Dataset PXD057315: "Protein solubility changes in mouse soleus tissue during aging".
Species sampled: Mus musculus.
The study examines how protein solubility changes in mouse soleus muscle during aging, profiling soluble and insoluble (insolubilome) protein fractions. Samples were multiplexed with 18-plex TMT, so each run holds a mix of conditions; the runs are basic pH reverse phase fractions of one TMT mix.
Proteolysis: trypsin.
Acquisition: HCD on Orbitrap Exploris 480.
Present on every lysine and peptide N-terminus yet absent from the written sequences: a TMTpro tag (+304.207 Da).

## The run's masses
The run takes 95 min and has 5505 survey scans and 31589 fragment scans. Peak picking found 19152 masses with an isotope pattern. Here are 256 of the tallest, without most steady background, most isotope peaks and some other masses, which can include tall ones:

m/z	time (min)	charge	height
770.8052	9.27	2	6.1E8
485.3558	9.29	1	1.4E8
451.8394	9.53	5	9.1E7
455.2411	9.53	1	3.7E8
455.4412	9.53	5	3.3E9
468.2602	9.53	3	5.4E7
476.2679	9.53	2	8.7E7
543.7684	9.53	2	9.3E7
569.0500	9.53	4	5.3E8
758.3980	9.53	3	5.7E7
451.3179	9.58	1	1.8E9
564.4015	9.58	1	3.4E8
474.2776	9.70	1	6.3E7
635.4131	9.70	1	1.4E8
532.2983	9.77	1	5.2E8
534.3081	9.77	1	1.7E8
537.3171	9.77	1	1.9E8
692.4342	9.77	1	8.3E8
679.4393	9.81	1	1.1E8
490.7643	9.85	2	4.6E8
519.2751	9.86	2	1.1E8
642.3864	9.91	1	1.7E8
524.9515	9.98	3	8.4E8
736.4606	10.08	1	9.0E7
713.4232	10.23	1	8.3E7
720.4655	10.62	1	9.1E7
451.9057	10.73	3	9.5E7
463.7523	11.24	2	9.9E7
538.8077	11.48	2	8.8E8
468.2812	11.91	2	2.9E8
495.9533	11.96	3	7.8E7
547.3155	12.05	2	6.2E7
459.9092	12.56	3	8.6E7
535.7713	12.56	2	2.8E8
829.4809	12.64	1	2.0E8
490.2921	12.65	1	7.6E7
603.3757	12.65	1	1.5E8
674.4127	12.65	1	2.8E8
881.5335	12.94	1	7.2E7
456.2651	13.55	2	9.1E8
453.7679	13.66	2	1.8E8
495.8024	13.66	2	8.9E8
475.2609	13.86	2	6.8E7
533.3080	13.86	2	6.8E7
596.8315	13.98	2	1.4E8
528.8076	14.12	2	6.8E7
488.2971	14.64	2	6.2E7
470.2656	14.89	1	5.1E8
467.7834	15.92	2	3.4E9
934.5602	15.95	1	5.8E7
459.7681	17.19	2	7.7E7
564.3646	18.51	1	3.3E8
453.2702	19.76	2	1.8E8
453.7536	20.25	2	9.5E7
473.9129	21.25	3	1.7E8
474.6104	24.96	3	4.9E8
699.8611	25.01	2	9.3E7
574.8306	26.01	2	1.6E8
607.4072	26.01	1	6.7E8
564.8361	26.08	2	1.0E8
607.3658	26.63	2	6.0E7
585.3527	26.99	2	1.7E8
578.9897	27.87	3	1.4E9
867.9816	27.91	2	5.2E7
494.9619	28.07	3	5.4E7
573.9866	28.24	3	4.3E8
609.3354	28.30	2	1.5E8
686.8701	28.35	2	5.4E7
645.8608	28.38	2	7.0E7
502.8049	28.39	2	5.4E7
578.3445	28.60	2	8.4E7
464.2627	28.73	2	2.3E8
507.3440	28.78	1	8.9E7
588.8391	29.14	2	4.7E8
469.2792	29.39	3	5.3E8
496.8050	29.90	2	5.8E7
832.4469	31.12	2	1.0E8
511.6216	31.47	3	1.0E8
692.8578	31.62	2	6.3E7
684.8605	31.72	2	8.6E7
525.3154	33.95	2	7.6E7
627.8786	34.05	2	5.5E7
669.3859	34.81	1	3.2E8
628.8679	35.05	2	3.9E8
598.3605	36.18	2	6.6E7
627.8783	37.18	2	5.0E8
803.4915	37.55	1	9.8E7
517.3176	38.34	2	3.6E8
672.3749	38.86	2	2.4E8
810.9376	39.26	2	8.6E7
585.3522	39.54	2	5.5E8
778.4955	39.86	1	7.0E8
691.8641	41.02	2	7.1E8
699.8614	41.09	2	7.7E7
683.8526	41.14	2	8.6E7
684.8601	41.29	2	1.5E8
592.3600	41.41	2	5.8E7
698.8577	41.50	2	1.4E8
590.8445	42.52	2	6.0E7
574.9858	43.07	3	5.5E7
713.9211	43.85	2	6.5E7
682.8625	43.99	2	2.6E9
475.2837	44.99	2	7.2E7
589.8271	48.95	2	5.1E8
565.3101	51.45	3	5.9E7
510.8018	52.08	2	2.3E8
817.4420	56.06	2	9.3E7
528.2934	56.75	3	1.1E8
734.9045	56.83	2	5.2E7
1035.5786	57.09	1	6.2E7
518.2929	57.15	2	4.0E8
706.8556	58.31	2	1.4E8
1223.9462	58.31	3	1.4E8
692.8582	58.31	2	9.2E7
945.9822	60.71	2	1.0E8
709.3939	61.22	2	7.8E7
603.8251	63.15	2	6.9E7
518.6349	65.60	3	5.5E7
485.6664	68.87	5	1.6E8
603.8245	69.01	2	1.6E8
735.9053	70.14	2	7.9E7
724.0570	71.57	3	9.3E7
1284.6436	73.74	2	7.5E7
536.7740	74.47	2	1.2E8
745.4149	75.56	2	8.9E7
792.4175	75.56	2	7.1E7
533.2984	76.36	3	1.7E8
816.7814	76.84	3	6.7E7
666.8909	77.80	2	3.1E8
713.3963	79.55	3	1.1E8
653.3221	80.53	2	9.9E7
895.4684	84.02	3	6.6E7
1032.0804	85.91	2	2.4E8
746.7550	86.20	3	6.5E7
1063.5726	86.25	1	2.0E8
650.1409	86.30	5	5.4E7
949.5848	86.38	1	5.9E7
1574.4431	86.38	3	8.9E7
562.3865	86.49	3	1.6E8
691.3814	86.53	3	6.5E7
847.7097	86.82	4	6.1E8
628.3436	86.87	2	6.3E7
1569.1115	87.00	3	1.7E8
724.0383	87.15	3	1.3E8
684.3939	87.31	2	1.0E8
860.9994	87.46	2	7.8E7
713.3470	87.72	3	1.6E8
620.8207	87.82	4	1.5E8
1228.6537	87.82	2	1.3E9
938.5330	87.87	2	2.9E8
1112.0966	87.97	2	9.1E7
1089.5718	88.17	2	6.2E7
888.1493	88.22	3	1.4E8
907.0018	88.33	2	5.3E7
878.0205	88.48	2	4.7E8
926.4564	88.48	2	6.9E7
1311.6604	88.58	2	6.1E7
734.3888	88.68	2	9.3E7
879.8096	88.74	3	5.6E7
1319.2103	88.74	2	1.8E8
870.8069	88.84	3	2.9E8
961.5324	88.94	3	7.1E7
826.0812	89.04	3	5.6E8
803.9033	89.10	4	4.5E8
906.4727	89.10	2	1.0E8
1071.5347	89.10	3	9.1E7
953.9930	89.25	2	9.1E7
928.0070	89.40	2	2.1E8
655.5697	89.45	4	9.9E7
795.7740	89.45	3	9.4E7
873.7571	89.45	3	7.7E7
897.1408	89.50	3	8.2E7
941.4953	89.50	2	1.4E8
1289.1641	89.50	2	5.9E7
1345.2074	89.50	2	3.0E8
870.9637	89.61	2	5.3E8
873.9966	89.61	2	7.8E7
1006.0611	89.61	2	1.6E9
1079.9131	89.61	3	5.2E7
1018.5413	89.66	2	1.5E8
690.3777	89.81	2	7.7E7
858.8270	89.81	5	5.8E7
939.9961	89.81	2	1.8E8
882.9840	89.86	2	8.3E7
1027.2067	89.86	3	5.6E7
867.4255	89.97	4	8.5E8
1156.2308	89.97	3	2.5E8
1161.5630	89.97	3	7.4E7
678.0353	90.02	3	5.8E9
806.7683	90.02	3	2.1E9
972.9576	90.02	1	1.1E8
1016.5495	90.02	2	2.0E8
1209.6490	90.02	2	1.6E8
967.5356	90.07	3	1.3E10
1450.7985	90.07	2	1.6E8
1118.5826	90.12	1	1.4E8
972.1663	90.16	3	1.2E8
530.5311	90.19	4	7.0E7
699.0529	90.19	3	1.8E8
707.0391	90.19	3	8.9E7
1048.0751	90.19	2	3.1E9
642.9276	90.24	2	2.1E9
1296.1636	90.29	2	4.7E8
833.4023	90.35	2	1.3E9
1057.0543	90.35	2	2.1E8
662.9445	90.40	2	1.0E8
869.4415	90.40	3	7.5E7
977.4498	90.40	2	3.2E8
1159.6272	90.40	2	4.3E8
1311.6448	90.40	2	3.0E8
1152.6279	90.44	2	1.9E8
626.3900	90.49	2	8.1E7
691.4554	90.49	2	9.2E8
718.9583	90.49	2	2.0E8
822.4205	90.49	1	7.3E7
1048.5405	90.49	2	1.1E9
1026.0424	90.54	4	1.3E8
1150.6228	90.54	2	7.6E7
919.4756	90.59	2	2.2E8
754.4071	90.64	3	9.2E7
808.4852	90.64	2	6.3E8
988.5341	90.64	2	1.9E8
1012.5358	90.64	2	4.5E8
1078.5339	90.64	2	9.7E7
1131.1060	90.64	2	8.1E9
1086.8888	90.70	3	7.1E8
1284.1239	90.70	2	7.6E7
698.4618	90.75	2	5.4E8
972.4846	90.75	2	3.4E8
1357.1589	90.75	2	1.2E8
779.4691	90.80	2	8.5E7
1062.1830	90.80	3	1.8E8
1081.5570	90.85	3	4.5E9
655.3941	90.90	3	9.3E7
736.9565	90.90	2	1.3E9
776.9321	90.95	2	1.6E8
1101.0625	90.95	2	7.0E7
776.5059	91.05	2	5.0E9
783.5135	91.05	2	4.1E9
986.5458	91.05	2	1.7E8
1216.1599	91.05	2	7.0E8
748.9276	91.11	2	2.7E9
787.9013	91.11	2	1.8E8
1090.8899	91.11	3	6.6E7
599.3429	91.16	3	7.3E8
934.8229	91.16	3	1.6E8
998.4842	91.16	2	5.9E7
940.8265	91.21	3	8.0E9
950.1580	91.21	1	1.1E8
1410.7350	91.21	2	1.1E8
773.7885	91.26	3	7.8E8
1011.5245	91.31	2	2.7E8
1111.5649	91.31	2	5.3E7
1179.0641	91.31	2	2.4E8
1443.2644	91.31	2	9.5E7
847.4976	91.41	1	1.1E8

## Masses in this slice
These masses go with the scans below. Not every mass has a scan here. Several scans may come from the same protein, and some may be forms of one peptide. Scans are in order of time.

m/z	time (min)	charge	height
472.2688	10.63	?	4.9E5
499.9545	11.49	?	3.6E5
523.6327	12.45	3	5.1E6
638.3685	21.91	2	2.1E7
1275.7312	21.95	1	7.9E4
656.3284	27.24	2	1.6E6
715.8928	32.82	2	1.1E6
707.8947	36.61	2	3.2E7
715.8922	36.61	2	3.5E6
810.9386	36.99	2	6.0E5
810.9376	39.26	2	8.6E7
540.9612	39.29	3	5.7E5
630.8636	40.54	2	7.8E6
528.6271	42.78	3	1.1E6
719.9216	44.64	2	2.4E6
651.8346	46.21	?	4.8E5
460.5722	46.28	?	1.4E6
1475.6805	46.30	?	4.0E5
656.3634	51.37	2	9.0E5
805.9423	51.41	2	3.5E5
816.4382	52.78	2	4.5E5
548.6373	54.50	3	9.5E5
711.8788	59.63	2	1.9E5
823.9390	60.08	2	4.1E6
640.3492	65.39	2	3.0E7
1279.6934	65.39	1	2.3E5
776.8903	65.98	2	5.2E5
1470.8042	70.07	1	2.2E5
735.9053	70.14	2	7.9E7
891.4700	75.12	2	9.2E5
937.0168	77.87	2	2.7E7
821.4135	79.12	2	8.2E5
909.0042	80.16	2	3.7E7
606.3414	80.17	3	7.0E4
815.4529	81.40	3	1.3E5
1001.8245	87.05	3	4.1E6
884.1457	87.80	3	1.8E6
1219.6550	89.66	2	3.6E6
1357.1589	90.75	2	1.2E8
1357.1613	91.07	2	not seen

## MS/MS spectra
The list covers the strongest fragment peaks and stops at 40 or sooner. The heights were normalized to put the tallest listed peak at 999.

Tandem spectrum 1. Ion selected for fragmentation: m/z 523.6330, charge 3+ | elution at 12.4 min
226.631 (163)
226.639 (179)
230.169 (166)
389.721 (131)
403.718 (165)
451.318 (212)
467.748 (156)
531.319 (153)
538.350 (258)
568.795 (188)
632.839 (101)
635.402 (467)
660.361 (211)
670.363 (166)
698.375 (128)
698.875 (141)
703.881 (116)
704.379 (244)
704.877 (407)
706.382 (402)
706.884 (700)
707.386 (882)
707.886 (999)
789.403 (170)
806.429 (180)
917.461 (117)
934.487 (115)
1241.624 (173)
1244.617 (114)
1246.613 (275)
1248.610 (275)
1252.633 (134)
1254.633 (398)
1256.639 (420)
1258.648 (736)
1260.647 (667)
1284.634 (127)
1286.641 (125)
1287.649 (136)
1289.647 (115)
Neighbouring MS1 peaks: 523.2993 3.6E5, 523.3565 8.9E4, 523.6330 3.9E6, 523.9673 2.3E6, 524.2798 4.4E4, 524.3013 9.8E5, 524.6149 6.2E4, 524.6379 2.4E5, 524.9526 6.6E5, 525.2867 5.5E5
Peak labels: 451.318: y1, 538.350: y2, 635.402: y3, 806.429: b4, 403.718: b4++, 934.487: b5, 467.748: b5++, 531.319: b2-NH3, 660.361: b3-NH3, 789.403: b4-NH3, 917.461: b5-NH3
Proposed peptide: SREEQPSK
Probability correct: 0.99
Source protein: Small ribosomal subunit protein bS1m (Mrps28, Q9CY16)

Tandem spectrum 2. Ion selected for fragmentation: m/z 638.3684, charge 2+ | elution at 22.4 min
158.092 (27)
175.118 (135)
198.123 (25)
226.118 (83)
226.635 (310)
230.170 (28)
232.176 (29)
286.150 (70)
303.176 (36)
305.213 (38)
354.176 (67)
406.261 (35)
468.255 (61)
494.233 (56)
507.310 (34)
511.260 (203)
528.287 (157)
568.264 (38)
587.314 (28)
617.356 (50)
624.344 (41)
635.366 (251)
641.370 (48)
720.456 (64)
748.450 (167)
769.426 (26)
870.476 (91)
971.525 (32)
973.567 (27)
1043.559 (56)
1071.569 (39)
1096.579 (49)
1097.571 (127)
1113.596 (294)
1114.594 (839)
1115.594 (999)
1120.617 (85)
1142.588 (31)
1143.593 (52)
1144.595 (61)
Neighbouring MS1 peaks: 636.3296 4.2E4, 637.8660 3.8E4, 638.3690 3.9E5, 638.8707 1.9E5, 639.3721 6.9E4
Peak labels: 175.118: y1, 303.176: y2, 528.287: y4, 641.370: y5, 769.426: y6, 870.476: y7, 406.261: b1, 507.310: b2, 635.366: b3, 748.450: b4, 973.567: b6, 158.092: y1-NH3, 286.150: y2-NH3, 511.260: y4-NH3, 624.344: y5-NH3, 617.356: b3-H2O, 720.456: a4, 354.176: internal PQQ, 305.213: tag ion
Proposed peptide: TTQLPQQR
Probability correct: 0.99
Source protein: Nebulin (Neb, A0A571BF58)

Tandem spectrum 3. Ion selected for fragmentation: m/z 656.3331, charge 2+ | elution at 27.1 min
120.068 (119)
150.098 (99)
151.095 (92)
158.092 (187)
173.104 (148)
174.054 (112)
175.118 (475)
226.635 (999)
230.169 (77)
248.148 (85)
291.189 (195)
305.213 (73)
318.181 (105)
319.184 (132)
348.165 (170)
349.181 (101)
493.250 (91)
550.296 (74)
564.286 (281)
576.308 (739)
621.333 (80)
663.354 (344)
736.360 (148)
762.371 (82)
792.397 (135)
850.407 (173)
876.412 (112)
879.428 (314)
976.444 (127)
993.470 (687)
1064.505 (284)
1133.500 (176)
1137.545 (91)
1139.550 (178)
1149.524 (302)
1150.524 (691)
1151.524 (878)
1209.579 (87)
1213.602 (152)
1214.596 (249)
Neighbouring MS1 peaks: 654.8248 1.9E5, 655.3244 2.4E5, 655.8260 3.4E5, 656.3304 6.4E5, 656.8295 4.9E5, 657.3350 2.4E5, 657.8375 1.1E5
Peak labels: 175.118: y1, 349.181: y3, 576.308: y5, 762.371: y7, 876.412: y8, 550.296: b2, 621.333: b3, 736.360: b4, 850.407: b5, 1137.545: b8, 158.092: y1-NH3, 305.213: tag ion
Proposed peptide: MNADNLSSR
Probability correct: 0.99
Source protein: Nebulin (Neb, A0A571BF58)

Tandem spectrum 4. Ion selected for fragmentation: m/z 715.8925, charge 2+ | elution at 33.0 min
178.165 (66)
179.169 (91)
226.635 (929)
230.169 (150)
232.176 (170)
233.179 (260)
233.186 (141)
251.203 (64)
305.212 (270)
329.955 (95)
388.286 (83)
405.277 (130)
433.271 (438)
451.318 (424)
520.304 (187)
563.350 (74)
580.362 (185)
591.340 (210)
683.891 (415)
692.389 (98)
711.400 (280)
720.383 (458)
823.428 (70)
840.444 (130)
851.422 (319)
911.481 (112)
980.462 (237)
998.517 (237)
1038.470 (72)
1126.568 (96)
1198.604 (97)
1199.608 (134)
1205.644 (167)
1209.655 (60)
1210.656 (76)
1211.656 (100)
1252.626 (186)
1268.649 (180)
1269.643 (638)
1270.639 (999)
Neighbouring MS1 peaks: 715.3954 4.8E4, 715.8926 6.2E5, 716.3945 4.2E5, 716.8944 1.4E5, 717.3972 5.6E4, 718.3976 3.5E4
Peak labels: 451.318: y1, 580.362: y2, 711.400: y3, 840.444: y4, 911.481: y5, 998.517: y6, 433.271: b1, 520.304: b2, 591.340: b3, 720.383: b4, 851.422: b5, 980.462: b6, 405.277: a1, 563.350: a3, 692.389: a4, 823.428: a5, 305.212: tag ion
Proposed peptide: QSAEMEK
Probability correct: 0.99
Source protein: Nebulin (Neb, A0A571BF58)

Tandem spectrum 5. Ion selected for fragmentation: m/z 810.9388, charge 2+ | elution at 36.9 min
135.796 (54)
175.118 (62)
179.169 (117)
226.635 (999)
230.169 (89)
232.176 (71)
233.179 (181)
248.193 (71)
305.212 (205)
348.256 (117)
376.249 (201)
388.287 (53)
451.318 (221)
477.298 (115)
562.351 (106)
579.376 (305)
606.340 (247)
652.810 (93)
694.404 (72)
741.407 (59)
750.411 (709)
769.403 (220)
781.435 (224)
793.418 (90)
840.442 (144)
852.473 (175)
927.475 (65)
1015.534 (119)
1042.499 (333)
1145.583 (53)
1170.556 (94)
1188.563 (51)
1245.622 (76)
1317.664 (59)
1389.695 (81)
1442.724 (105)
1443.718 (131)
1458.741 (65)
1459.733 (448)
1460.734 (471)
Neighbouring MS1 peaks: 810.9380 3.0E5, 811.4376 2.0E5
Peak labels: 451.318: y1, 579.376: y2, 694.404: y3, 781.435: y4, 852.473: y5, 1015.534: y6, 1245.622: y8, 376.249: b1, 477.298: b2, 606.340: b3, 769.403: b4, 840.442: b5, 927.475: b6, 1042.499: b7, 1170.556: b8, 562.351: y2-NH3, 348.256: a1, 741.407: a4, 305.212: tag ion
Proposed peptide: ATEYASDQK
Probability correct: 0.99
Source protein: Nebulin (Neb, A0A571BF58)

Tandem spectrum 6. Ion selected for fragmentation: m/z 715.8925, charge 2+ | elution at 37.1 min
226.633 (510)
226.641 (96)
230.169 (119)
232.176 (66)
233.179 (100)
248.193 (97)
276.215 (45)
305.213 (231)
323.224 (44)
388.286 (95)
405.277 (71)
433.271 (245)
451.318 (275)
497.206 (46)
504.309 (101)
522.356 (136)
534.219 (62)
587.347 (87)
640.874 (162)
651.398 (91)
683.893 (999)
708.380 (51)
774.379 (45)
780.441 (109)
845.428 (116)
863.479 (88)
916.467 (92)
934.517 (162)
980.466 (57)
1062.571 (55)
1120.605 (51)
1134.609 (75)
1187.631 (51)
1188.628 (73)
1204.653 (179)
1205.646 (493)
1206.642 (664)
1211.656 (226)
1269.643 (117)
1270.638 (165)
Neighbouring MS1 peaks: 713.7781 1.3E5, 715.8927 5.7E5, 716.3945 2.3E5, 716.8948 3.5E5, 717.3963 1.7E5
Peak labels: 451.318: y1, 522.356: y2, 651.398: y3, 780.441: y4, 433.271: b1, 504.309: b2, 980.466: b6, 863.479: y5-CH4SO, 934.517: y6-CH4SO, 587.347: b3-CH4SO, 845.428: b5-CH4SO, 916.467: b6-CH4SO, 405.277: a1, 683.893: prec-CH4SO++, 305.213: tag ion
Proposed peptide: QAM(+15.99)EEAK
Probability correct: 0.99
Source protein: Nebulin (Neb, A0A571BF58)

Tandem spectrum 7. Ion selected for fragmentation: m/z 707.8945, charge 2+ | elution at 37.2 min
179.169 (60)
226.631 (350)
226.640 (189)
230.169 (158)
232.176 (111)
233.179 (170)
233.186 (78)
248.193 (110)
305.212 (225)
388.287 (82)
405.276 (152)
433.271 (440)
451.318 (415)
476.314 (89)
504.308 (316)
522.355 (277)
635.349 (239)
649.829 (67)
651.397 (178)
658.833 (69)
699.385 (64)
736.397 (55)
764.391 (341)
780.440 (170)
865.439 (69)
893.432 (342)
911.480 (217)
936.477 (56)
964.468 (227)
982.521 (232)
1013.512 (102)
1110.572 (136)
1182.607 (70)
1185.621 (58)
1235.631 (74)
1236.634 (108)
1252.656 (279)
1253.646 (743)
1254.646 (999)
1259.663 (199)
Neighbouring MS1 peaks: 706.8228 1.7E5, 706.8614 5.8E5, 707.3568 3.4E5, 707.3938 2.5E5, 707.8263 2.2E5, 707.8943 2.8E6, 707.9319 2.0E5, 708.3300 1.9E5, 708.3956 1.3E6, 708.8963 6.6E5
Compared with scan 6, the neutral mass is about 16.00 Da lighter. Recurring here: that scan's b1, b2, y1, y2, y3 and y4. Moved by the same mass: scan 6's b6 to 964.468.
Peak labels: 451.318: y1, 522.355: y2, 651.397: y3, 780.440: y4, 911.480: y5, 982.521: y6, 433.271: b1, 504.308: b2, 635.349: b3, 764.391: b4, 893.432: b5, 964.468: b6, 405.276: a1, 476.314: a2, 736.397: a4, 865.439: a5, 936.477: a6, 699.385: prec-NH3++, 305.212: tag ion
Proposed peptide: QAMEEAK
Probability correct: 0.99
Source protein: Nebulin (Neb, A0A571BF58)

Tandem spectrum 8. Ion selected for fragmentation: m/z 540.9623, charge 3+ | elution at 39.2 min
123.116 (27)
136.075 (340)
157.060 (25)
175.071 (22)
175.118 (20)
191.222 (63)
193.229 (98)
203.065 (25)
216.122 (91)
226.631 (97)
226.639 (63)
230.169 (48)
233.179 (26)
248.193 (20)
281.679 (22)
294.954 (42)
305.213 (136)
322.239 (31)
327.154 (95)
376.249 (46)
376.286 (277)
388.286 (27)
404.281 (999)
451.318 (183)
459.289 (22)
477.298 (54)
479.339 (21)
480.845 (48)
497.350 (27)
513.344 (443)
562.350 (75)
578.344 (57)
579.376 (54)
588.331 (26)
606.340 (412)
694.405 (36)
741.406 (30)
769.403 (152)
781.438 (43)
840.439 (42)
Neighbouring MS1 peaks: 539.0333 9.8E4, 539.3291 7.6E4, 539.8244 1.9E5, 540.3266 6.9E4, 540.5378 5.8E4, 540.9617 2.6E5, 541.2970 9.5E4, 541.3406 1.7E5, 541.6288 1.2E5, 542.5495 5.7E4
The same neutral mass as scan 5, at another charge, but 2 min later. Recurring here: that scan's b2, b3, b4, b5, y1, y2, y3 and y4.
Peak labels: 451.318: y1, 579.376: y2, 694.405: y3, 781.438: y4, 376.249: b1, 477.298: b2, 606.340: b3, 769.403: b4, 840.439: b5, 562.350: y2-NH3, 281.679: y2-NH3++, 459.289: b2-H2O, 588.331: b3-H2O, 578.344: a3, 741.406: a4, 136.075: immonium Y, 305.213: tag ion
Proposed peptide: ATEYASDQK
Probability correct: 0.99
Source protein: Nebulin (Neb, A0A571BF58)

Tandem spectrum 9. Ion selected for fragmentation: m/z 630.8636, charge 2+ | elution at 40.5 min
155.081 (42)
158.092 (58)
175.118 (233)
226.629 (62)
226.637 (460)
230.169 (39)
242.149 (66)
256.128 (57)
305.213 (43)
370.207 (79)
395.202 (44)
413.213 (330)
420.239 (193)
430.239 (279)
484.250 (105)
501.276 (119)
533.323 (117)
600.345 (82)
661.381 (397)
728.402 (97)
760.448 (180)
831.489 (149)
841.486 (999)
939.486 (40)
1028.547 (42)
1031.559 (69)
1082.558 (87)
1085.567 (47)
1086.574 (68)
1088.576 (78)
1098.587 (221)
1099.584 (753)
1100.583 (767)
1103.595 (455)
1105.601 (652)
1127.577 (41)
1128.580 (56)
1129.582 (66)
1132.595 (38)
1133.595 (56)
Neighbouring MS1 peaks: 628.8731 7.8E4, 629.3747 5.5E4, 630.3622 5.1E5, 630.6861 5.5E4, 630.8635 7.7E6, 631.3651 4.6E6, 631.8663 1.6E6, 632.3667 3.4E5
Peak labels: 175.118: y1, 430.239: y4, 501.276: y5, 600.345: y6, 728.402: y7, 841.486: y8, 420.239: b1, 533.323: b2, 661.381: b3, 760.448: b4, 831.489: b5, 158.092: y1-NH3, 413.213: y4-NH3, 484.250: y5-NH3, 155.081: internal PG, 242.149: internal LQ, 256.128: internal PGT, 305.213: tag ion
Proposed peptide: DLQVAPGTR
Probability correct: 0.99
Source protein: Obscurin (Obscn, A2AAJ9)

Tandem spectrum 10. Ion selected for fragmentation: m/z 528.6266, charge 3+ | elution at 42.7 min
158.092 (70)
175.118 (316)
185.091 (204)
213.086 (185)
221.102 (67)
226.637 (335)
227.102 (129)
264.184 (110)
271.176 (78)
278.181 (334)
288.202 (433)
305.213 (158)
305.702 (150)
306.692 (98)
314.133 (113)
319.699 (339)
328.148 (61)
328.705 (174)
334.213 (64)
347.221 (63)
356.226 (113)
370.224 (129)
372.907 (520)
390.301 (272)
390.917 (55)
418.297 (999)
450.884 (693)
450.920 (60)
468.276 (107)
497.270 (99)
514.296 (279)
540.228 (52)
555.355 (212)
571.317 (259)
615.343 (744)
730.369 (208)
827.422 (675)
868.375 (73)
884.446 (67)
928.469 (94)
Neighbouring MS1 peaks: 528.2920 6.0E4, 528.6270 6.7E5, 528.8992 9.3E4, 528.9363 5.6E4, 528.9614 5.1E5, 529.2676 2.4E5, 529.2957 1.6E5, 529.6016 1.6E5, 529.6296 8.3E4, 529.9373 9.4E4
Peak labels: 175.118: y1, 288.202: y2, 514.296: y4, 615.343: y5, 730.369: y6, 827.422: y7, 928.469: y8, 418.297: b1, 555.355: b2, 278.181: b2++, 328.705: b3++, 158.092: y1-NH3, 271.176: y2-NH3, 497.270: y4-NH3, 319.699: b3-H2O++, 370.224: b4-H2O++, 390.301: a1, 185.091: internal PD-CO, 213.086: internal PD, 227.102: internal PE, 314.133: internal TPD, 328.148: internal TPE, 540.228: internal PDTPE, 305.213: tag ion
Proposed peptide: IHTTPDTPEIR
Probability correct: 0.99
Source protein: Nebulin (Neb, A0A571BF58)

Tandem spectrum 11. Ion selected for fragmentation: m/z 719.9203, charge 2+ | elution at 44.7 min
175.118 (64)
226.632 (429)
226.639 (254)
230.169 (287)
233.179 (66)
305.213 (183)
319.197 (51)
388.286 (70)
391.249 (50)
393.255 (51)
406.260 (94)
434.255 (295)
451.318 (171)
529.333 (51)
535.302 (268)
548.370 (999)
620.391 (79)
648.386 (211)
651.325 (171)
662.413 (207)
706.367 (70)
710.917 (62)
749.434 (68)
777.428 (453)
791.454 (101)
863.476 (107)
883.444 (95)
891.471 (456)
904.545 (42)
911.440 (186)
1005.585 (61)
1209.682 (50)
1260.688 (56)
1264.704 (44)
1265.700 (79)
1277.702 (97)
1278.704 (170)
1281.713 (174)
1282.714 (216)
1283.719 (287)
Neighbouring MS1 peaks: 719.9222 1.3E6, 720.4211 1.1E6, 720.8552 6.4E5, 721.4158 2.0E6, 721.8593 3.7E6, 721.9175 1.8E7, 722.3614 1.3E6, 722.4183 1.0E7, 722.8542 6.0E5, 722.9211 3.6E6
Peak labels: 451.318: y1, 548.370: y2, 662.413: y3, 791.454: y4, 904.545: y5, 1005.585: y6, 434.255: b1, 535.302: b2, 648.386: b3, 777.428: b4, 891.471: b5, 406.260: a1, 620.391: a3, 749.434: a4, 863.476: a5, 710.917: prec-H2O++, 305.213: tag ion
Proposed peptide: ETLENPK
Probability correct: 0.99
Source protein: Cadherin-13 (Cdh13, Q9WTR5)

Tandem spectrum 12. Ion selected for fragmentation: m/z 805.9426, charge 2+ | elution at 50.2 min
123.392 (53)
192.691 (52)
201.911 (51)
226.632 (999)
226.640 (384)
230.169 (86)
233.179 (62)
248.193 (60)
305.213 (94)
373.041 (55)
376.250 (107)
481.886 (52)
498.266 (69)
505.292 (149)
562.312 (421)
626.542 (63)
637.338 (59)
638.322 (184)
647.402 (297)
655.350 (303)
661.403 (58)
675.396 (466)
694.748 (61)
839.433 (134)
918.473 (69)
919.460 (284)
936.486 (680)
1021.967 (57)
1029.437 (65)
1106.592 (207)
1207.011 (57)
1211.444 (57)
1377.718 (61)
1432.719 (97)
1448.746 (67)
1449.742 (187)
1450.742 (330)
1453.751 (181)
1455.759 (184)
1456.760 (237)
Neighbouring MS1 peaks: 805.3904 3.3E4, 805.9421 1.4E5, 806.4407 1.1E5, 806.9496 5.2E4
Peak labels: 655.350: y7, 839.433: y9, 936.486: y10, 1106.592: y12, 376.250: b1, 505.292: b2, 562.312: b3, 675.396: b4, 637.338: y7-H2O, 638.322: y7-NH3, 918.473: y10-H2O, 919.460: y10-NH3, 647.402: a4, 305.213: tag ion
Proposed peptide: AEGIPPSPPGAGTR
Probability correct: 0.90
Source protein: Obscurin (Obscn, A2AAJ9)

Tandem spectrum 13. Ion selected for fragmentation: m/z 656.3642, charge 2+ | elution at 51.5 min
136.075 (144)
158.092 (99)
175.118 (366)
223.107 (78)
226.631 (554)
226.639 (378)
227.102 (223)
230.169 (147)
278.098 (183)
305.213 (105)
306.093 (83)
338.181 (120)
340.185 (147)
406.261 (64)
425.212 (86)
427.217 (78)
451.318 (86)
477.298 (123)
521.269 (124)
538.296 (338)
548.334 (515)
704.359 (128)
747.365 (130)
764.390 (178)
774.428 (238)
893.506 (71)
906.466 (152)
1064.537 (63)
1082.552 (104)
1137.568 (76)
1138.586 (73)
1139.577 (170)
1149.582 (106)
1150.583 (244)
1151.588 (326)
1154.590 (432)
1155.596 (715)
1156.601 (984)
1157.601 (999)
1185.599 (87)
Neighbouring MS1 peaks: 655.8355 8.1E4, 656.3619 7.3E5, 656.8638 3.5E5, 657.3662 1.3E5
Peak labels: 175.118: y1, 338.181: y2, 425.212: y3, 538.296: y4, 764.390: y6, 906.466: y8, 406.261: b1, 477.298: b2, 548.334: b3, 774.428: b5, 158.092: y1-NH3, 521.269: y4-NH3, 747.365: y6-NH3, 340.185: internal PEL, 427.217: internal PELS, 136.075: immonium Y, 305.213: tag ion
Proposed peptide: TAAPELSYR
Probability correct: 0.99
Source protein: Myogenesis-regulating glycosidase (Myorg, Q69ZQ1)

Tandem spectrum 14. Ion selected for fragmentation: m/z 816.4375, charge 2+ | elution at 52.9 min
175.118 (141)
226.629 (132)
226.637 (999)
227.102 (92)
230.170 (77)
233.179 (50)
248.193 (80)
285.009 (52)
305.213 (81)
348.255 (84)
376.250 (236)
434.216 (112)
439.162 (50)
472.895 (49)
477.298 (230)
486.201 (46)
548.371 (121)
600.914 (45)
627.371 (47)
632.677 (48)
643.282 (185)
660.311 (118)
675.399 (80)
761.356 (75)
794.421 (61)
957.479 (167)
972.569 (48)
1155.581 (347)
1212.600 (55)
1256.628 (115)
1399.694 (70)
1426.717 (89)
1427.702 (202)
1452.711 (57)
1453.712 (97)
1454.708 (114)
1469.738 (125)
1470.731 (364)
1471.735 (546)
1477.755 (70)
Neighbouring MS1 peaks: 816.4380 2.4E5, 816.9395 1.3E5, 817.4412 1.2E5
Peak labels: 175.118: y1, 434.216: y3, 660.311: y5, 761.356: y6, 957.479: y8, 1155.581: y10, 1256.628: y11, 376.250: b1, 477.298: b2, 675.399: b4, 972.569: b7, 643.282: y5-NH3, 348.255: a1, 486.201: internal PEMQ, 305.213: tag ion
Proposed peptide: ATPTPVTPEMQR
Probability correct: 0.99
Source protein: Nebulin (Neb, A0A571BF58)

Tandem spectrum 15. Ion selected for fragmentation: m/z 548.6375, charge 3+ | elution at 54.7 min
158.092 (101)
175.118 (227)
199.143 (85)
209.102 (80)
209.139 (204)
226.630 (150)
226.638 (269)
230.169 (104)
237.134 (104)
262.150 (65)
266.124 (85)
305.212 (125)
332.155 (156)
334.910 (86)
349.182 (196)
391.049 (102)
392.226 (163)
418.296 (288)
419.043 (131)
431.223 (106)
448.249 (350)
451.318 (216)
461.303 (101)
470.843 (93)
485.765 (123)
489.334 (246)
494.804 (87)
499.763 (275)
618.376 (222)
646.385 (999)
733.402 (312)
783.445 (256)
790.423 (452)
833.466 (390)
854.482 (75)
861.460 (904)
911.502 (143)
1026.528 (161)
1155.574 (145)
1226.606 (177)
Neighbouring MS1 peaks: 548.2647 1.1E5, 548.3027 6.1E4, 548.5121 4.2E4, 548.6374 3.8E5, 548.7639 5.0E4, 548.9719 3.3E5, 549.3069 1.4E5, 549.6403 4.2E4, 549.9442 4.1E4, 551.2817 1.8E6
Peak labels: 175.118: y1, 262.150: y2, 349.182: y3, 448.249: y4, 646.385: y6, 783.445: y7, 392.226: y7++, 854.482: y8, 911.502: y9, 1026.528: y10, 1155.574: y11, 1226.606: y12, 418.296: b1, 489.334: b2, 618.376: b3, 733.402: b4, 790.423: b5, 861.460: b6, 499.763: b7++, 158.092: y1-NH3, 332.155: y3-NH3, 431.223: y4-NH3, 833.466: a6, 199.143: internal VV, 209.102: internal AH, 209.139: internal HV-CO, 237.134: internal HV, 266.124: internal GAH, 305.212: tag ion
Proposed peptide: LAEDGAHVVVSSR
Probability correct: 0.99
Source protein: Dehydrogenase/reductase SDR family member 4 (Dhrs4, Q99LB2)

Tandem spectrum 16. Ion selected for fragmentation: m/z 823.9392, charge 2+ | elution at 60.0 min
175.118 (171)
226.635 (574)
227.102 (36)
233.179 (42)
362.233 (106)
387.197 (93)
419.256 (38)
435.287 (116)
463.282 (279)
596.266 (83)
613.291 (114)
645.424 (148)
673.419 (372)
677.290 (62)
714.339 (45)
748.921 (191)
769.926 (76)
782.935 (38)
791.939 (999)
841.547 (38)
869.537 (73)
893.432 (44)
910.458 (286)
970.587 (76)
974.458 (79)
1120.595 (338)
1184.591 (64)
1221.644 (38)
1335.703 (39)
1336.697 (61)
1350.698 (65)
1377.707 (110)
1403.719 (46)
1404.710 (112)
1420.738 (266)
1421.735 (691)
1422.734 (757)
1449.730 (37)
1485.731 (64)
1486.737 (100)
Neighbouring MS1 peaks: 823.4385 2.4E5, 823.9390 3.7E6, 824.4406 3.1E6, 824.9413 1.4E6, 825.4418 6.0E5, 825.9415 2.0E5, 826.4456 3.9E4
Peak labels: 175.118: y1, 677.290: y5, 974.458: y8, 1184.591: y10, 362.233: b1, 463.282: b2, 673.419: b4, 869.537: b6, 970.587: b7, 387.197: y3-CH4SO, 613.291: y5-CH4SO, 714.339: y6-CH4SO, 910.458: y8-CH4SO, 1120.595: y10-CH4SO, 1221.644: y11-CH4SO, 435.287: a2, 645.424: a4, 841.547: a6, 791.939: prec-CH4SO++
Proposed peptide: GTPLPVTPEM(+15.99)ER
Probability correct: 0.99
Source protein: Nebulin (Neb, A0A571BF58)

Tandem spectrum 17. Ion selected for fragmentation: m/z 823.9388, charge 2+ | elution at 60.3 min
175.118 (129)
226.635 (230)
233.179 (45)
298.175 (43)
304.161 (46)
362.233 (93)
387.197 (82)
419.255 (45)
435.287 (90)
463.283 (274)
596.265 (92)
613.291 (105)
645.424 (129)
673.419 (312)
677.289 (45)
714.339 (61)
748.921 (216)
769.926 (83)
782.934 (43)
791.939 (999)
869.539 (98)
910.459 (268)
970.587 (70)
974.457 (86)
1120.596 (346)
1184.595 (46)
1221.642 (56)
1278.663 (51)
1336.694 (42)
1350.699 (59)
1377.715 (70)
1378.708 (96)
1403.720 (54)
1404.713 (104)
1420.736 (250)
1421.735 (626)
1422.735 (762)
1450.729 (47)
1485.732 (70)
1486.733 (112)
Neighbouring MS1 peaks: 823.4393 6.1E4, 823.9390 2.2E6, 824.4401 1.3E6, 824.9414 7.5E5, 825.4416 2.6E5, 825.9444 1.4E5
The same precursor as scan 16 and at about the same time. Shared peaks include scan 16's b2, b4, b6, b7, y1, y5, y8 and y10.
Peak labels: 175.118: y1, 304.161: y2, 677.289: y5, 974.457: y8, 1184.595: y10, 362.233: b1, 463.283: b2, 673.419: b4, 869.539: b6, 970.587: b7, 387.197: y3-CH4SO, 613.291: y5-CH4SO, 714.339: y6-CH4SO, 910.459: y8-CH4SO, 1120.596: y10-CH4SO, 1221.642: y11-CH4SO, 435.287: a2, 645.424: a4, 791.939: prec-CH4SO++
Proposed peptide: GTPLPVTPEM(+15.99)ER
Probability correct: 0.99
Source protein: Nebulin (Neb, A0A571BF58)

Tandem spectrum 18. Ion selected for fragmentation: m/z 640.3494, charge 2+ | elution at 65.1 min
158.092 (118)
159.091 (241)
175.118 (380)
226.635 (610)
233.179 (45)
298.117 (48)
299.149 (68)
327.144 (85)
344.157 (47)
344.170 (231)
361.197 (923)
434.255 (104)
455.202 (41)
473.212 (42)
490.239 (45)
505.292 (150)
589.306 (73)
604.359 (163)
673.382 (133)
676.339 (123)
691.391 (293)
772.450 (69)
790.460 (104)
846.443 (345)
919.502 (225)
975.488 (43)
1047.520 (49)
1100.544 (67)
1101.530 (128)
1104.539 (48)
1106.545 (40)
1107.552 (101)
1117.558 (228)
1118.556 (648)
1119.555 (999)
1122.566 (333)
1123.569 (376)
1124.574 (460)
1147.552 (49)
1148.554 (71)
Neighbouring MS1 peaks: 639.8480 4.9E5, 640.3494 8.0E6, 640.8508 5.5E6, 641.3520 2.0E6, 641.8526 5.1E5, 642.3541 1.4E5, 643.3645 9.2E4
Peak labels: 175.118: y1, 361.197: y2, 490.239: y3, 589.306: y4, 676.339: y5, 846.443: y7, 434.255: b1, 505.292: b2, 604.359: b3, 691.391: b4, 790.460: b5, 919.502: b6, 158.092: y1-NH3, 344.170: y2-NH3, 473.212: y3-NH3, 673.382: b4-H2O, 772.450: b5-H2O, 159.091: immonium W
Proposed peptide: EAVSVEWR
Probability correct: 0.99
Source protein: Obscurin (Obscn, A2AAJ9)

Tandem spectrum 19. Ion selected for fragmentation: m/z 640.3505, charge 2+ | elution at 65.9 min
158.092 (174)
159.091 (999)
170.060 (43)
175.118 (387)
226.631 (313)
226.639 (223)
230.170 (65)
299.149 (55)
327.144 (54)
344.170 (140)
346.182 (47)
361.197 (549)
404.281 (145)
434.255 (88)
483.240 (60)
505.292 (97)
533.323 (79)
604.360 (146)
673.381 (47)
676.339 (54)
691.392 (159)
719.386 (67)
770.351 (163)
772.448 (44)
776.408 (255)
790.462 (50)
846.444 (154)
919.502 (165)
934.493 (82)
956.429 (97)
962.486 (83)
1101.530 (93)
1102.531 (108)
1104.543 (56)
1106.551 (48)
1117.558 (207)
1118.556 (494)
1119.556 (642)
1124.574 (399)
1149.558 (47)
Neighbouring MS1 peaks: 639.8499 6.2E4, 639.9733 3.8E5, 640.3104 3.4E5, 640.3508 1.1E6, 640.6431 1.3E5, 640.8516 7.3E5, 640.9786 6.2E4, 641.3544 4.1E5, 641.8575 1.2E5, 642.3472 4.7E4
Same precursor as scan 18. The peaks in common include that scan's b3, b4, b5, b6, y1, y2, y5 and y7.
Peak labels: 175.118: y1, 361.197: y2, 676.339: y5, 846.444: y7, 434.255: b1, 505.292: b2, 604.360: b3, 691.392: b4, 790.462: b5, 919.502: b6, 158.092: y1-NH3, 344.170: y2-NH3, 673.381: b4-H2O, 772.448: b5-H2O, 159.091: immonium W
Proposed peptide: EAVSVEWR
Probability correct: 0.99
Source protein: Obscurin (Obscn, A2AAJ9)

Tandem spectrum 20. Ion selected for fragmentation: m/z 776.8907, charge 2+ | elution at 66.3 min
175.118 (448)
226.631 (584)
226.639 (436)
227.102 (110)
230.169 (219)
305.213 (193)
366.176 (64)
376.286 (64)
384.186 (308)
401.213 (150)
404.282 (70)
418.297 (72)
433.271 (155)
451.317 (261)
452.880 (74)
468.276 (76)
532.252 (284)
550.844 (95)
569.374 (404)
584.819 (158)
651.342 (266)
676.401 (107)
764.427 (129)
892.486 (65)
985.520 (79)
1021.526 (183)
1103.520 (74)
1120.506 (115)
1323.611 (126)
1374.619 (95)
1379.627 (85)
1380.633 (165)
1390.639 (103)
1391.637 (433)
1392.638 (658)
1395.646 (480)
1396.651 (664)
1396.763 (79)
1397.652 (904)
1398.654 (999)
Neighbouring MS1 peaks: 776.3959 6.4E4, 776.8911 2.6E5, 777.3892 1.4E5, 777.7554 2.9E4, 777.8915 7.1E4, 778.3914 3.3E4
Peak labels: 175.118: y1, 401.213: y3, 532.252: y4, 1120.506: y9, 433.271: b1, 651.342: b3, 764.427: b4, 892.486: b5, 1021.526: b6, 384.186: y3-NH3, 305.213: tag ion
Proposed peptide: QSMLQEMPER
Probability correct: 0.99
Source protein: Ubiquinol-cytochrome-c reductase complex assembly factor 3 (Uqcc3, Q8K2T4)

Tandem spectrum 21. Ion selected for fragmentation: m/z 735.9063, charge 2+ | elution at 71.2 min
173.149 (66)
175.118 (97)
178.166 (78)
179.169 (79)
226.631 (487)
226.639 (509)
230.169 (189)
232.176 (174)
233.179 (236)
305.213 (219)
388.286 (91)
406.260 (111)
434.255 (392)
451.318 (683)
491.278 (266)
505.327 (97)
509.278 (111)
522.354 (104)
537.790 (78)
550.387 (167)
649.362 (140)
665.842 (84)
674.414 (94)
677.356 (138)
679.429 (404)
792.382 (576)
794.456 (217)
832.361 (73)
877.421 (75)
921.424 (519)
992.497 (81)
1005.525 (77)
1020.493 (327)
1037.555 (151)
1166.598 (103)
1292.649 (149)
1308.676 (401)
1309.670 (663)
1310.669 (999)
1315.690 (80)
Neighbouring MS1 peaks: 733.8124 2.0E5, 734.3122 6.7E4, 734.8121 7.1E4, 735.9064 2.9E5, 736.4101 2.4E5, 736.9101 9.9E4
Peak labels: 451.318: y1, 550.387: y2, 679.429: y3, 794.456: y4, 1037.555: y6, 434.255: b1, 491.278: b2, 677.356: b3, 792.382: b4, 921.424: b5, 1020.493: b6, 406.260: a1, 649.362: a3, 992.497: a6, 305.213: tag ion
Proposed peptide: EGWDEVK
Probability correct: 0.99
Source protein: Nebulin (Neb, A0A571BF58)

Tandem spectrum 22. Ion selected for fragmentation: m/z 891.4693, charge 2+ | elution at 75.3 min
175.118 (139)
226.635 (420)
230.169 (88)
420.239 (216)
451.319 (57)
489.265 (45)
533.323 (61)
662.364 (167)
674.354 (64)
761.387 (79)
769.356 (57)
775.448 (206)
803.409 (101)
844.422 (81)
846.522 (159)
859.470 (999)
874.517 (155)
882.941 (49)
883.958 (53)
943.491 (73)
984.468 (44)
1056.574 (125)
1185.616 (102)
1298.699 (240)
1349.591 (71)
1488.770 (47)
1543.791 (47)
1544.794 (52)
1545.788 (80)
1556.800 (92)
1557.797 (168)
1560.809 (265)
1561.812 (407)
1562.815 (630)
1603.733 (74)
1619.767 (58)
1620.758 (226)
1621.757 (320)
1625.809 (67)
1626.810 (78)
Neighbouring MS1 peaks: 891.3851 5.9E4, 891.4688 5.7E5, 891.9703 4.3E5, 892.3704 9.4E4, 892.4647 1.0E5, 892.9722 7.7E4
Peak labels: 175.118: y1, 674.354: y6, 761.387: y7, 420.239: b1, 533.323: b2, 662.364: b3, 775.448: b4, 874.517: b5, 844.422: y8-CH4SO, 943.491: y9-CH4SO, 1056.574: y10-CH4SO, 1185.616: y11-CH4SO, 1298.699: y12-CH4SO, 846.522: a5, 859.470: prec-CH4SO++
Proposed peptide: DIELVM(+15.99)SQANVSR
Probability correct: 0.99
Source protein: Nascent polypeptide-associated complex subunit alpha, muscle-specific form (Naca, P70670)

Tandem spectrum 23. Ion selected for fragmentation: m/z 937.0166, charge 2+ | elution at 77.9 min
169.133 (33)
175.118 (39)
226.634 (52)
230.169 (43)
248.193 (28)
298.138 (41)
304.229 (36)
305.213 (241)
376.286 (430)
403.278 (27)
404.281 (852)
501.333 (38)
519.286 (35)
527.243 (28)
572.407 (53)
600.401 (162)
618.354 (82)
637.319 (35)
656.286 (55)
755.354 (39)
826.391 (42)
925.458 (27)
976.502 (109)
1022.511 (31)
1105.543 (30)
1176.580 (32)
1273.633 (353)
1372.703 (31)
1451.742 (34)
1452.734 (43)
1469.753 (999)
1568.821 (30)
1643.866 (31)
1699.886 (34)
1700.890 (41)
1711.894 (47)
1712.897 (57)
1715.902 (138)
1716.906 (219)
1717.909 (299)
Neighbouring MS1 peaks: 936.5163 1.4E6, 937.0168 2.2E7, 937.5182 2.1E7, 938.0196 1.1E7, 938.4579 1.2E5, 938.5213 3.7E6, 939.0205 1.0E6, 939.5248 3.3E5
Peak labels: 175.118: y1, 519.286: y5, 618.354: y6, 976.502: y9, 1105.543: y10, 1176.580: y11, 1273.633: y12, 637.319: y12++, 1372.703: y13, 1469.753: y14, 404.281: b1, 501.333: b2, 600.401: b3, 1451.742: y14-H2O, 1452.734: y14-NH3, 376.286: a1, 572.407: a3, 298.138: internal PAE, 527.243: internal PAETQ, 656.286: internal PAETQE, 305.213: tag ion
Proposed peptide: VPVPAETQEVAVSSR
Probability correct: 0.99
Source protein: Nascent polypeptide-associated complex subunit alpha, muscle-specific form (Naca, P70670)

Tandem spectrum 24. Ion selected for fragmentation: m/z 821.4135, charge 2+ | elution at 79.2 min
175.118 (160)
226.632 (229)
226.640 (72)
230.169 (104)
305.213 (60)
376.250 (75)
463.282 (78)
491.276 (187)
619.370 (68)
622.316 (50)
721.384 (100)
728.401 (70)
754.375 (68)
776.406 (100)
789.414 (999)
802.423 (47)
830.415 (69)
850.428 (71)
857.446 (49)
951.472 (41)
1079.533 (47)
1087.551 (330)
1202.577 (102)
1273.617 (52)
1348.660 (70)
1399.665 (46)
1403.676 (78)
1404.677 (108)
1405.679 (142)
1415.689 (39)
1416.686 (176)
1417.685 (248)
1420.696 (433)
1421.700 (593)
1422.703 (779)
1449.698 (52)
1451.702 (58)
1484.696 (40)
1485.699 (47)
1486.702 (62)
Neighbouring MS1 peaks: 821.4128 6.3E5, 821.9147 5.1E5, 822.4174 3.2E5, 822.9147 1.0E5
Peak labels: 175.118: y1, 376.250: b1, 491.276: b2, 622.316: b3, 721.384: b4, 850.428: b5, 951.472: b6, 1079.533: b7, 728.401: y6-CH4SO, 857.446: y7-CH4SO, 1087.551: y9-CH4SO, 1202.577: y10-CH4SO, 1449.698: b10-H2O, 463.282: a2, 789.414: prec-CH4SO++, 305.213: tag ion
Proposed peptide: ADMVETQQLM(+15.99)R
Probability correct: 0.90
Source protein: EH domain-containing protein 2 (Ehd2, Q8BH64)

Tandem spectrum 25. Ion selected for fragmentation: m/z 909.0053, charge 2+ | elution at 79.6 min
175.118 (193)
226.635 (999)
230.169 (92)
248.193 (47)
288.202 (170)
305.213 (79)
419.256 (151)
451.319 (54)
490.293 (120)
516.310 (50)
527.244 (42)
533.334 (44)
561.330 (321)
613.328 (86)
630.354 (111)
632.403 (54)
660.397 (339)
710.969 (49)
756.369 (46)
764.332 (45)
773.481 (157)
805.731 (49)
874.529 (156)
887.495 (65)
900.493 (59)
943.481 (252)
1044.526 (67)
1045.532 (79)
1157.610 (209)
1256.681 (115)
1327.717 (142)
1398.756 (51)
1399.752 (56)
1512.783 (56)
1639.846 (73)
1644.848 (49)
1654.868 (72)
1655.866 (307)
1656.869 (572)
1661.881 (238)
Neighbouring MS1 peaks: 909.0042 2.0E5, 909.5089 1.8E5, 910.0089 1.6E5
Peak labels: 175.118: y1, 288.202: y2, 516.310: y4, 630.354: y5, 943.481: y8, 1044.526: y9, 1157.610: y10, 1256.681: y11, 1327.717: y12, 1398.756: y13, 419.256: b1, 490.293: b2, 561.330: b3, 660.397: b4, 773.481: b5, 874.529: b6, 613.328: y5-NH3, 1512.783: b12-NH3, 533.334: a3, 632.403: a4, 900.493: prec-NH3++, 527.244: internal PSENV, 305.213: tag ion, 1045.532: y9 isotope, 1399.752: y13 isotope
Proposed peptide: NAAVLTPSENVEIR
Probability correct: 0.99
Source protein: Obscurin (Obscn, A2AAJ9)

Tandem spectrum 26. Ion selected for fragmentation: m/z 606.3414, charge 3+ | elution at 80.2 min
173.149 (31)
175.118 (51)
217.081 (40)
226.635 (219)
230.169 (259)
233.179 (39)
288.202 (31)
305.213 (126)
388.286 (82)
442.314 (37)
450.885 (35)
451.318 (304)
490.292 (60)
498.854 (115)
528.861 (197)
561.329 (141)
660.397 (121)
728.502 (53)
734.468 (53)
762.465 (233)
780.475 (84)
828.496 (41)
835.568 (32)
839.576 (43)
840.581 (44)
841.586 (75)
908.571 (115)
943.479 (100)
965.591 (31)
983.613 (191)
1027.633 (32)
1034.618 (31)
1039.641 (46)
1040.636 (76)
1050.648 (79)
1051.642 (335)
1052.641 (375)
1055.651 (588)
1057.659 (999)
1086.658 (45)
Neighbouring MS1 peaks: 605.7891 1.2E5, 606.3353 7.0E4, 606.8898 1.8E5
The same neutral mass as scan 25, at another charge. Shared peaks include that scan's b2, b3, b4, y1, y2 and y8.
Peak labels: 175.118: y1, 288.202: y2, 943.479: y8, 490.292: b2, 561.329: b3, 660.397: b4, 305.213: tag ion
Proposed peptide: NAAVLTPSENVEIR
Probability correct: 0.90
Source protein: Obscurin (Obscn, A2AAJ9)

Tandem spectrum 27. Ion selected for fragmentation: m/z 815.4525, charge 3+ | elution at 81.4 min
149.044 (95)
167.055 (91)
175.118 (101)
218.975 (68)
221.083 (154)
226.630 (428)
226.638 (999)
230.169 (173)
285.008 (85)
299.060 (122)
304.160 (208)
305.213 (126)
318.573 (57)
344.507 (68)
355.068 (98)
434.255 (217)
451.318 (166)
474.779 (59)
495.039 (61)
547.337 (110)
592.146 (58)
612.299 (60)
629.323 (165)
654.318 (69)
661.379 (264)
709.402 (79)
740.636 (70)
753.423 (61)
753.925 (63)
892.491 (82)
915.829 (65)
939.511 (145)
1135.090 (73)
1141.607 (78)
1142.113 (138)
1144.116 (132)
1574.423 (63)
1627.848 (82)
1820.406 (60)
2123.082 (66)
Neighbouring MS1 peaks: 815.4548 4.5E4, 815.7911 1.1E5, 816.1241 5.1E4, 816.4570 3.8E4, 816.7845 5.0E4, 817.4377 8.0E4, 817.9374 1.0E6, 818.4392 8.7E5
Peak labels: 451.318: y1, 709.402: y3, 939.511: y5, 892.491: y10++, 434.255: b1, 547.337: b2, 661.379: b3, 753.423: b8++, 305.213: tag ion, 753.925: b8++ isotope
Proposed peptide: ELNPEEGKMVEEK
Probability correct: 0.85
Also possible: something unlisted (0.15)
Source protein: Microtubule-actin cross-linking factor 1, isoforms 6/7 (Macf1, Q69ZZ9)

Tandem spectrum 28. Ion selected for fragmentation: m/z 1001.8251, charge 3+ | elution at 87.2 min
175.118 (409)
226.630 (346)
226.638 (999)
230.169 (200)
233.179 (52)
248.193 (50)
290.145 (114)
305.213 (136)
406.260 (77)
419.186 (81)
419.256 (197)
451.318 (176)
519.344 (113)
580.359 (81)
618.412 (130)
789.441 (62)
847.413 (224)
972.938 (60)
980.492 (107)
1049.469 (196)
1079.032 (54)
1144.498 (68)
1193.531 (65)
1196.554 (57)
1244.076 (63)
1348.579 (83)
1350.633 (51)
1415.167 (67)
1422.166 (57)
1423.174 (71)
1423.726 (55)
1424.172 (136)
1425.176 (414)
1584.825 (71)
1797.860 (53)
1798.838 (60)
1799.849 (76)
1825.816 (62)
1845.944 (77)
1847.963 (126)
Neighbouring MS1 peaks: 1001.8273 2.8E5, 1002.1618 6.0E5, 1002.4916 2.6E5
Peak labels: 175.118: y1, 290.145: y2, 419.186: y3, 847.413: y7, 1049.469: y9, 1348.579: y12, 1193.531: y22++, 406.260: b1, 519.344: b2, 618.412: b3, 1079.032: b18++, 1415.167: b24++, 305.213: tag ion
Proposed peptide: TLVVGSAESYTSRPSDSDVSLEEDR
Probability correct: 0.90
Source protein: Voltage-dependent L-type calcium channel subunit beta-1 (Cacnb1, A2A542)

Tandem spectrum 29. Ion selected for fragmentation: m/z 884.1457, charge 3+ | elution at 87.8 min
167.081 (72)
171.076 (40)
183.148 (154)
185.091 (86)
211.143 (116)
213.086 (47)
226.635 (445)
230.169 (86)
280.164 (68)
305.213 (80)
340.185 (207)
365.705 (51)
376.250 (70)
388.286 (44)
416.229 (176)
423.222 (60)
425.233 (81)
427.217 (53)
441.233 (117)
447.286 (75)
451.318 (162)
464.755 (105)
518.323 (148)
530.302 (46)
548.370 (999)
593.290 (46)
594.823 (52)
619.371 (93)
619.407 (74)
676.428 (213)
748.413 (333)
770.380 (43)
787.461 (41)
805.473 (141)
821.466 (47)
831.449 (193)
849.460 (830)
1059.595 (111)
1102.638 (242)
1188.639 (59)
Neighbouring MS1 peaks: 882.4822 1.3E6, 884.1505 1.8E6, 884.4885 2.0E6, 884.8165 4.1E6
Peak labels: 451.318: y1, 548.370: y2, 619.407: y3, 676.428: y4, 805.473: y5, 1102.638: y8, 376.250: b1, 447.286: b2, 518.323: b3, 619.371: b4, 748.413: b5, 849.460: b6, 1059.595: b8, 1188.639: b9, 787.461: y5-H2O, 831.449: b6-H2O, 821.466: a6, 167.081: internal PS-H2O, 183.148: internal PI-CO, 185.091: internal PS, 211.143: internal PI, 340.185: internal PIE, 427.217: internal PSLE, 441.233: internal ETPI, 305.213: tag ion
Proposed peptide: AAATETPIETSTAPSLEGAPK
Probability correct: 0.99
Source protein: Nascent polypeptide-associated complex subunit alpha, muscle-specific form (Naca, P70670)

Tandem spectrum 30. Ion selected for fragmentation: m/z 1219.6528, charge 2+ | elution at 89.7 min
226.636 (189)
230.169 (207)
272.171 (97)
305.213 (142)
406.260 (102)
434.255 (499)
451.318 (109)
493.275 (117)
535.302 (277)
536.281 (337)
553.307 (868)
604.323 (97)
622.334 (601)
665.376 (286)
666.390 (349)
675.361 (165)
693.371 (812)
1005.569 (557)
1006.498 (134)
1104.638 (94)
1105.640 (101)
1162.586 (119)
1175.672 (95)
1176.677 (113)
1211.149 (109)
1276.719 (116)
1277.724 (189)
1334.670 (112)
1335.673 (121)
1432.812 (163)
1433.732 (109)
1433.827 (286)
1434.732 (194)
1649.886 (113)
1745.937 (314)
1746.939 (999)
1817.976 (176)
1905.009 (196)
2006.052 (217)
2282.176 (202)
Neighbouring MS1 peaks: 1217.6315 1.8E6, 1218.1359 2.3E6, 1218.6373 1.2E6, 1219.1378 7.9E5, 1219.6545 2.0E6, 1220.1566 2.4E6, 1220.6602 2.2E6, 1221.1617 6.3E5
Peak labels: 272.171: y2, 553.307: y5, 666.390: y6, 1005.569: y9, 1104.638: y10, 1175.672: y11, 1276.719: y12, 1432.812: y14, 1745.937: y17, 434.255: b1, 535.302: b2, 622.334: b3, 693.371: b4, 1006.498: b7, 1162.586: b9, 1334.670: b11, 1433.732: b12, 536.281: y5-NH3, 604.323: b3-H2O, 675.361: b4-H2O, 406.260: a1, 665.376: a4, 1211.149: prec-NH3++, 305.213: tag ion, 1105.640: y10 isotope, 1176.677: y11 isotope, 1335.673: b11 isotope
Proposed peptide: ETSAPSEGVTAVPLEIPPSPR
Probability correct: 0.99
Source protein: Nascent polypeptide-associated complex subunit alpha, muscle-specific form (Naca, P70670)

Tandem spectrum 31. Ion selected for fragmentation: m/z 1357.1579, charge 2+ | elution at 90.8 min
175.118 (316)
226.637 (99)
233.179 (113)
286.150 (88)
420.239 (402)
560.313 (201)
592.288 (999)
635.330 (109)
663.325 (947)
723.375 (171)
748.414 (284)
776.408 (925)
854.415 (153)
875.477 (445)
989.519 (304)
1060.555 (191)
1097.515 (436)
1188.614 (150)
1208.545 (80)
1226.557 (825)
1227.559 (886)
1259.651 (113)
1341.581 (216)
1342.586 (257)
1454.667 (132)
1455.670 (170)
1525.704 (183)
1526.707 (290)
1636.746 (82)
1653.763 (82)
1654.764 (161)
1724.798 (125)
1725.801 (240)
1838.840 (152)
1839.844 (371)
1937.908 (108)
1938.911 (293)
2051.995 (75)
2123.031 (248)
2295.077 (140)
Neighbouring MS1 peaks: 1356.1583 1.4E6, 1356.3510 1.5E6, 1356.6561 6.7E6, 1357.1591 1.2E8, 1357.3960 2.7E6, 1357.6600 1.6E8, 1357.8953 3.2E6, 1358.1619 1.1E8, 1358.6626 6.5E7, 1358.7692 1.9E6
Peak labels: 175.118: y1, 560.313: y5, 723.375: y6, 854.415: y7, 1097.515: y9, 1226.557: y10, 1341.581: y11, 1454.667: y12, 1525.704: y13, 1653.763: y14, 1724.798: y15, 1838.840: y16, 1937.908: y17, 420.239: b1, 592.288: b3, 663.325: b4, 776.408: b5, 875.477: b6, 989.519: b7, 1060.555: b8, 1188.614: b9, 1259.651: b10, 286.150: y2-NH3, 1208.545: y10-H2O, 1636.746: y14-NH3, 635.330: a4, 748.414: a5, 1227.559: y10 isotope, 1342.586: y11 isotope, 1455.670: y12 isotope, 1526.707: y13 isotope, 1654.764: y14 isotope, 1725.801: y15 isotope
Proposed peptide: DGDAIVNAQAIDEGWMYGTVQR
Probability correct: 0.99
Source protein: Nebulin (Neb, A0A571BF58)

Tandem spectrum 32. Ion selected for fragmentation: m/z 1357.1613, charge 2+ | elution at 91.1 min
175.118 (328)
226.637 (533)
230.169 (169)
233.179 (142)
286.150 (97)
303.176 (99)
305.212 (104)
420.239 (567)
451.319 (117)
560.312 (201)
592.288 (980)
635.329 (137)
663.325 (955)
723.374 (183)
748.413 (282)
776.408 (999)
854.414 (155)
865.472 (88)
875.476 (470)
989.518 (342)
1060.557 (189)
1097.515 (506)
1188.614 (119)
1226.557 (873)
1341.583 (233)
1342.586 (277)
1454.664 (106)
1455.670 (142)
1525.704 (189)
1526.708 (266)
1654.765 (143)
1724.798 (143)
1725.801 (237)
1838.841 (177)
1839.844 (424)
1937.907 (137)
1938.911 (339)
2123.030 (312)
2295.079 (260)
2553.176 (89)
Same precursor as scan 31 and at about the same time. The peaks in common include that scan's y9, y10, y11, y12, y13, y15, y16 and y17.
Peak labels: 175.118: y1, 303.176: y2, 560.312: y5, 723.374: y6, 854.414: y7, 1097.515: y9, 1226.557: y10, 1341.583: y11, 1454.664: y12, 1525.704: y13, 1724.798: y15, 1838.841: y16, 1937.907: y17, 420.239: b1, 592.288: b3, 663.325: b4, 776.408: b5, 875.476: b6, 989.518: b7, 1060.557: b8, 1188.614: b9, 286.150: y2-NH3, 635.329: a4, 748.413: a5, 305.212: tag ion, 1342.586: y11 isotope, 1455.670: y12 isotope, 1526.708: y13 isotope, 1725.801: y15 isotope
Proposed peptide: DGDAIVNAQAIDEGWMYGTVQR
Probability correct: 0.99
Source protein: Nebulin (Neb, A0A571BF58)

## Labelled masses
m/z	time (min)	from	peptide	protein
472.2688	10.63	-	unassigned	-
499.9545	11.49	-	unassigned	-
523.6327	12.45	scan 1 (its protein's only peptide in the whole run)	SREEQPSK	Mrps28 (rests on one peptide)
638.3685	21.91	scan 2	TTQLPQQR	Neb
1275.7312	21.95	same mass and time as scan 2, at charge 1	TTQLPQQR	Neb
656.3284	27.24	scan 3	MNADNLSSR	Neb
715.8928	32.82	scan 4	QSAEMEK	Neb
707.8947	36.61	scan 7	QAMEEAK	Neb
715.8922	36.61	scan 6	QAM(+15.99)EEAK	Neb
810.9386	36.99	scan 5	ATEYASDQK	Neb
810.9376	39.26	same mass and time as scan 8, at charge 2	ATEYASDQK	Neb
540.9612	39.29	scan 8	ATEYASDQK	Neb
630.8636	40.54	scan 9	DLQVAPGTR	Obscn
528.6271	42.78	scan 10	IHTTPDTPEIR	Neb
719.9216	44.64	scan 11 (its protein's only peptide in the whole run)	ETLENPK	Cdh13 (rests on one peptide)
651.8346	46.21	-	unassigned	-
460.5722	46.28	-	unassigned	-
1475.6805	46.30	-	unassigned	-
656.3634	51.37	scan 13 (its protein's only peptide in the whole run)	TAAPELSYR	Myorg (rests on one peptide)
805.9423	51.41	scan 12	AEGIPPSPPGAGTR	Obscn
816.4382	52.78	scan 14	ATPTPVTPEMQR	Neb
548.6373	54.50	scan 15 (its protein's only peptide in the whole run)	LAEDGAHVVVSSR	Dhrs4 (rests on one peptide)
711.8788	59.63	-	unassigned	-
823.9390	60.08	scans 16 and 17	GTPLPVTPEM(+15.99)ER	Neb
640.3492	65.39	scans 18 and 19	EAVSVEWR	Obscn
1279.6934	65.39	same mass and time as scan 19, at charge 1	EAVSVEWR	Obscn
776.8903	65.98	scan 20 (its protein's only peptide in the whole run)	QSMLQEMPER	Uqcc3 (rests on one peptide)
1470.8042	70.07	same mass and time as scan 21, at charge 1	EGWDEVK	Neb
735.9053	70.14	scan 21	EGWDEVK	Neb
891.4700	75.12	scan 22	DIELVM(+15.99)SQANVSR	Naca
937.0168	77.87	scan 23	VPVPAETQEVAVSSR	Naca
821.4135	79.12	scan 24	ADMVETQQLM(+15.99)R	Ehd2
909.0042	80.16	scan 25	NAAVLTPSENVEIR	Obscn
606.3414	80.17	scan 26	NAAVLTPSENVEIR	Obscn
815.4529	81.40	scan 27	ELNPEEGKMVEEK	Macf1
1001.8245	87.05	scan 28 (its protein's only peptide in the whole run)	TLVVGSAESYTSRPSDSDVSLEEDR	Cacnb1 (rests on one peptide)
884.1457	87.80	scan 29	AAATETPIETSTAPSLEGAPK	Naca
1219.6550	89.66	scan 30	ETSAPSEGVTAVPLEIPPSPR	Naca
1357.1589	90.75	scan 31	DGDAIVNAQAIDEGWMYGTVQR	Neb
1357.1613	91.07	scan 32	DGDAIVNAQAIDEGWMYGTVQR	Neb

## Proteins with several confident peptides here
- Scans 2, 3, 4, 5, 6, 7, 8, 10, 14, 16, 17, 21, 31 and 32: 10 peptides of Nebulin (Neb, A0A571BF58). These scans cover residues 297-305, 2190-2198, 3484-3490, 4699-4705, 5756-5766, 6810-6816, 7044-7055, 7168-7179, 7437-7444 and 7487-7508 of its 7523 residues.
- Scans 9, 12, 18, 19, 25 and 26: 4 peptides of Obscurin (Obscn, A2AAJ9). These scans cover residues 230-243, 2456-2469, 4950-4957 and 6217-6225 of its 8886 residues.
- Scans 22, 23, 29 and 30: 4 peptides of Nascent polypeptide-associated complex subunit alpha, muscle-specific form (Naca, P70670). These scans cover residues 1333-1353, 1529-1543, 1681-1701 and 2152-2164 of its 2187 residues.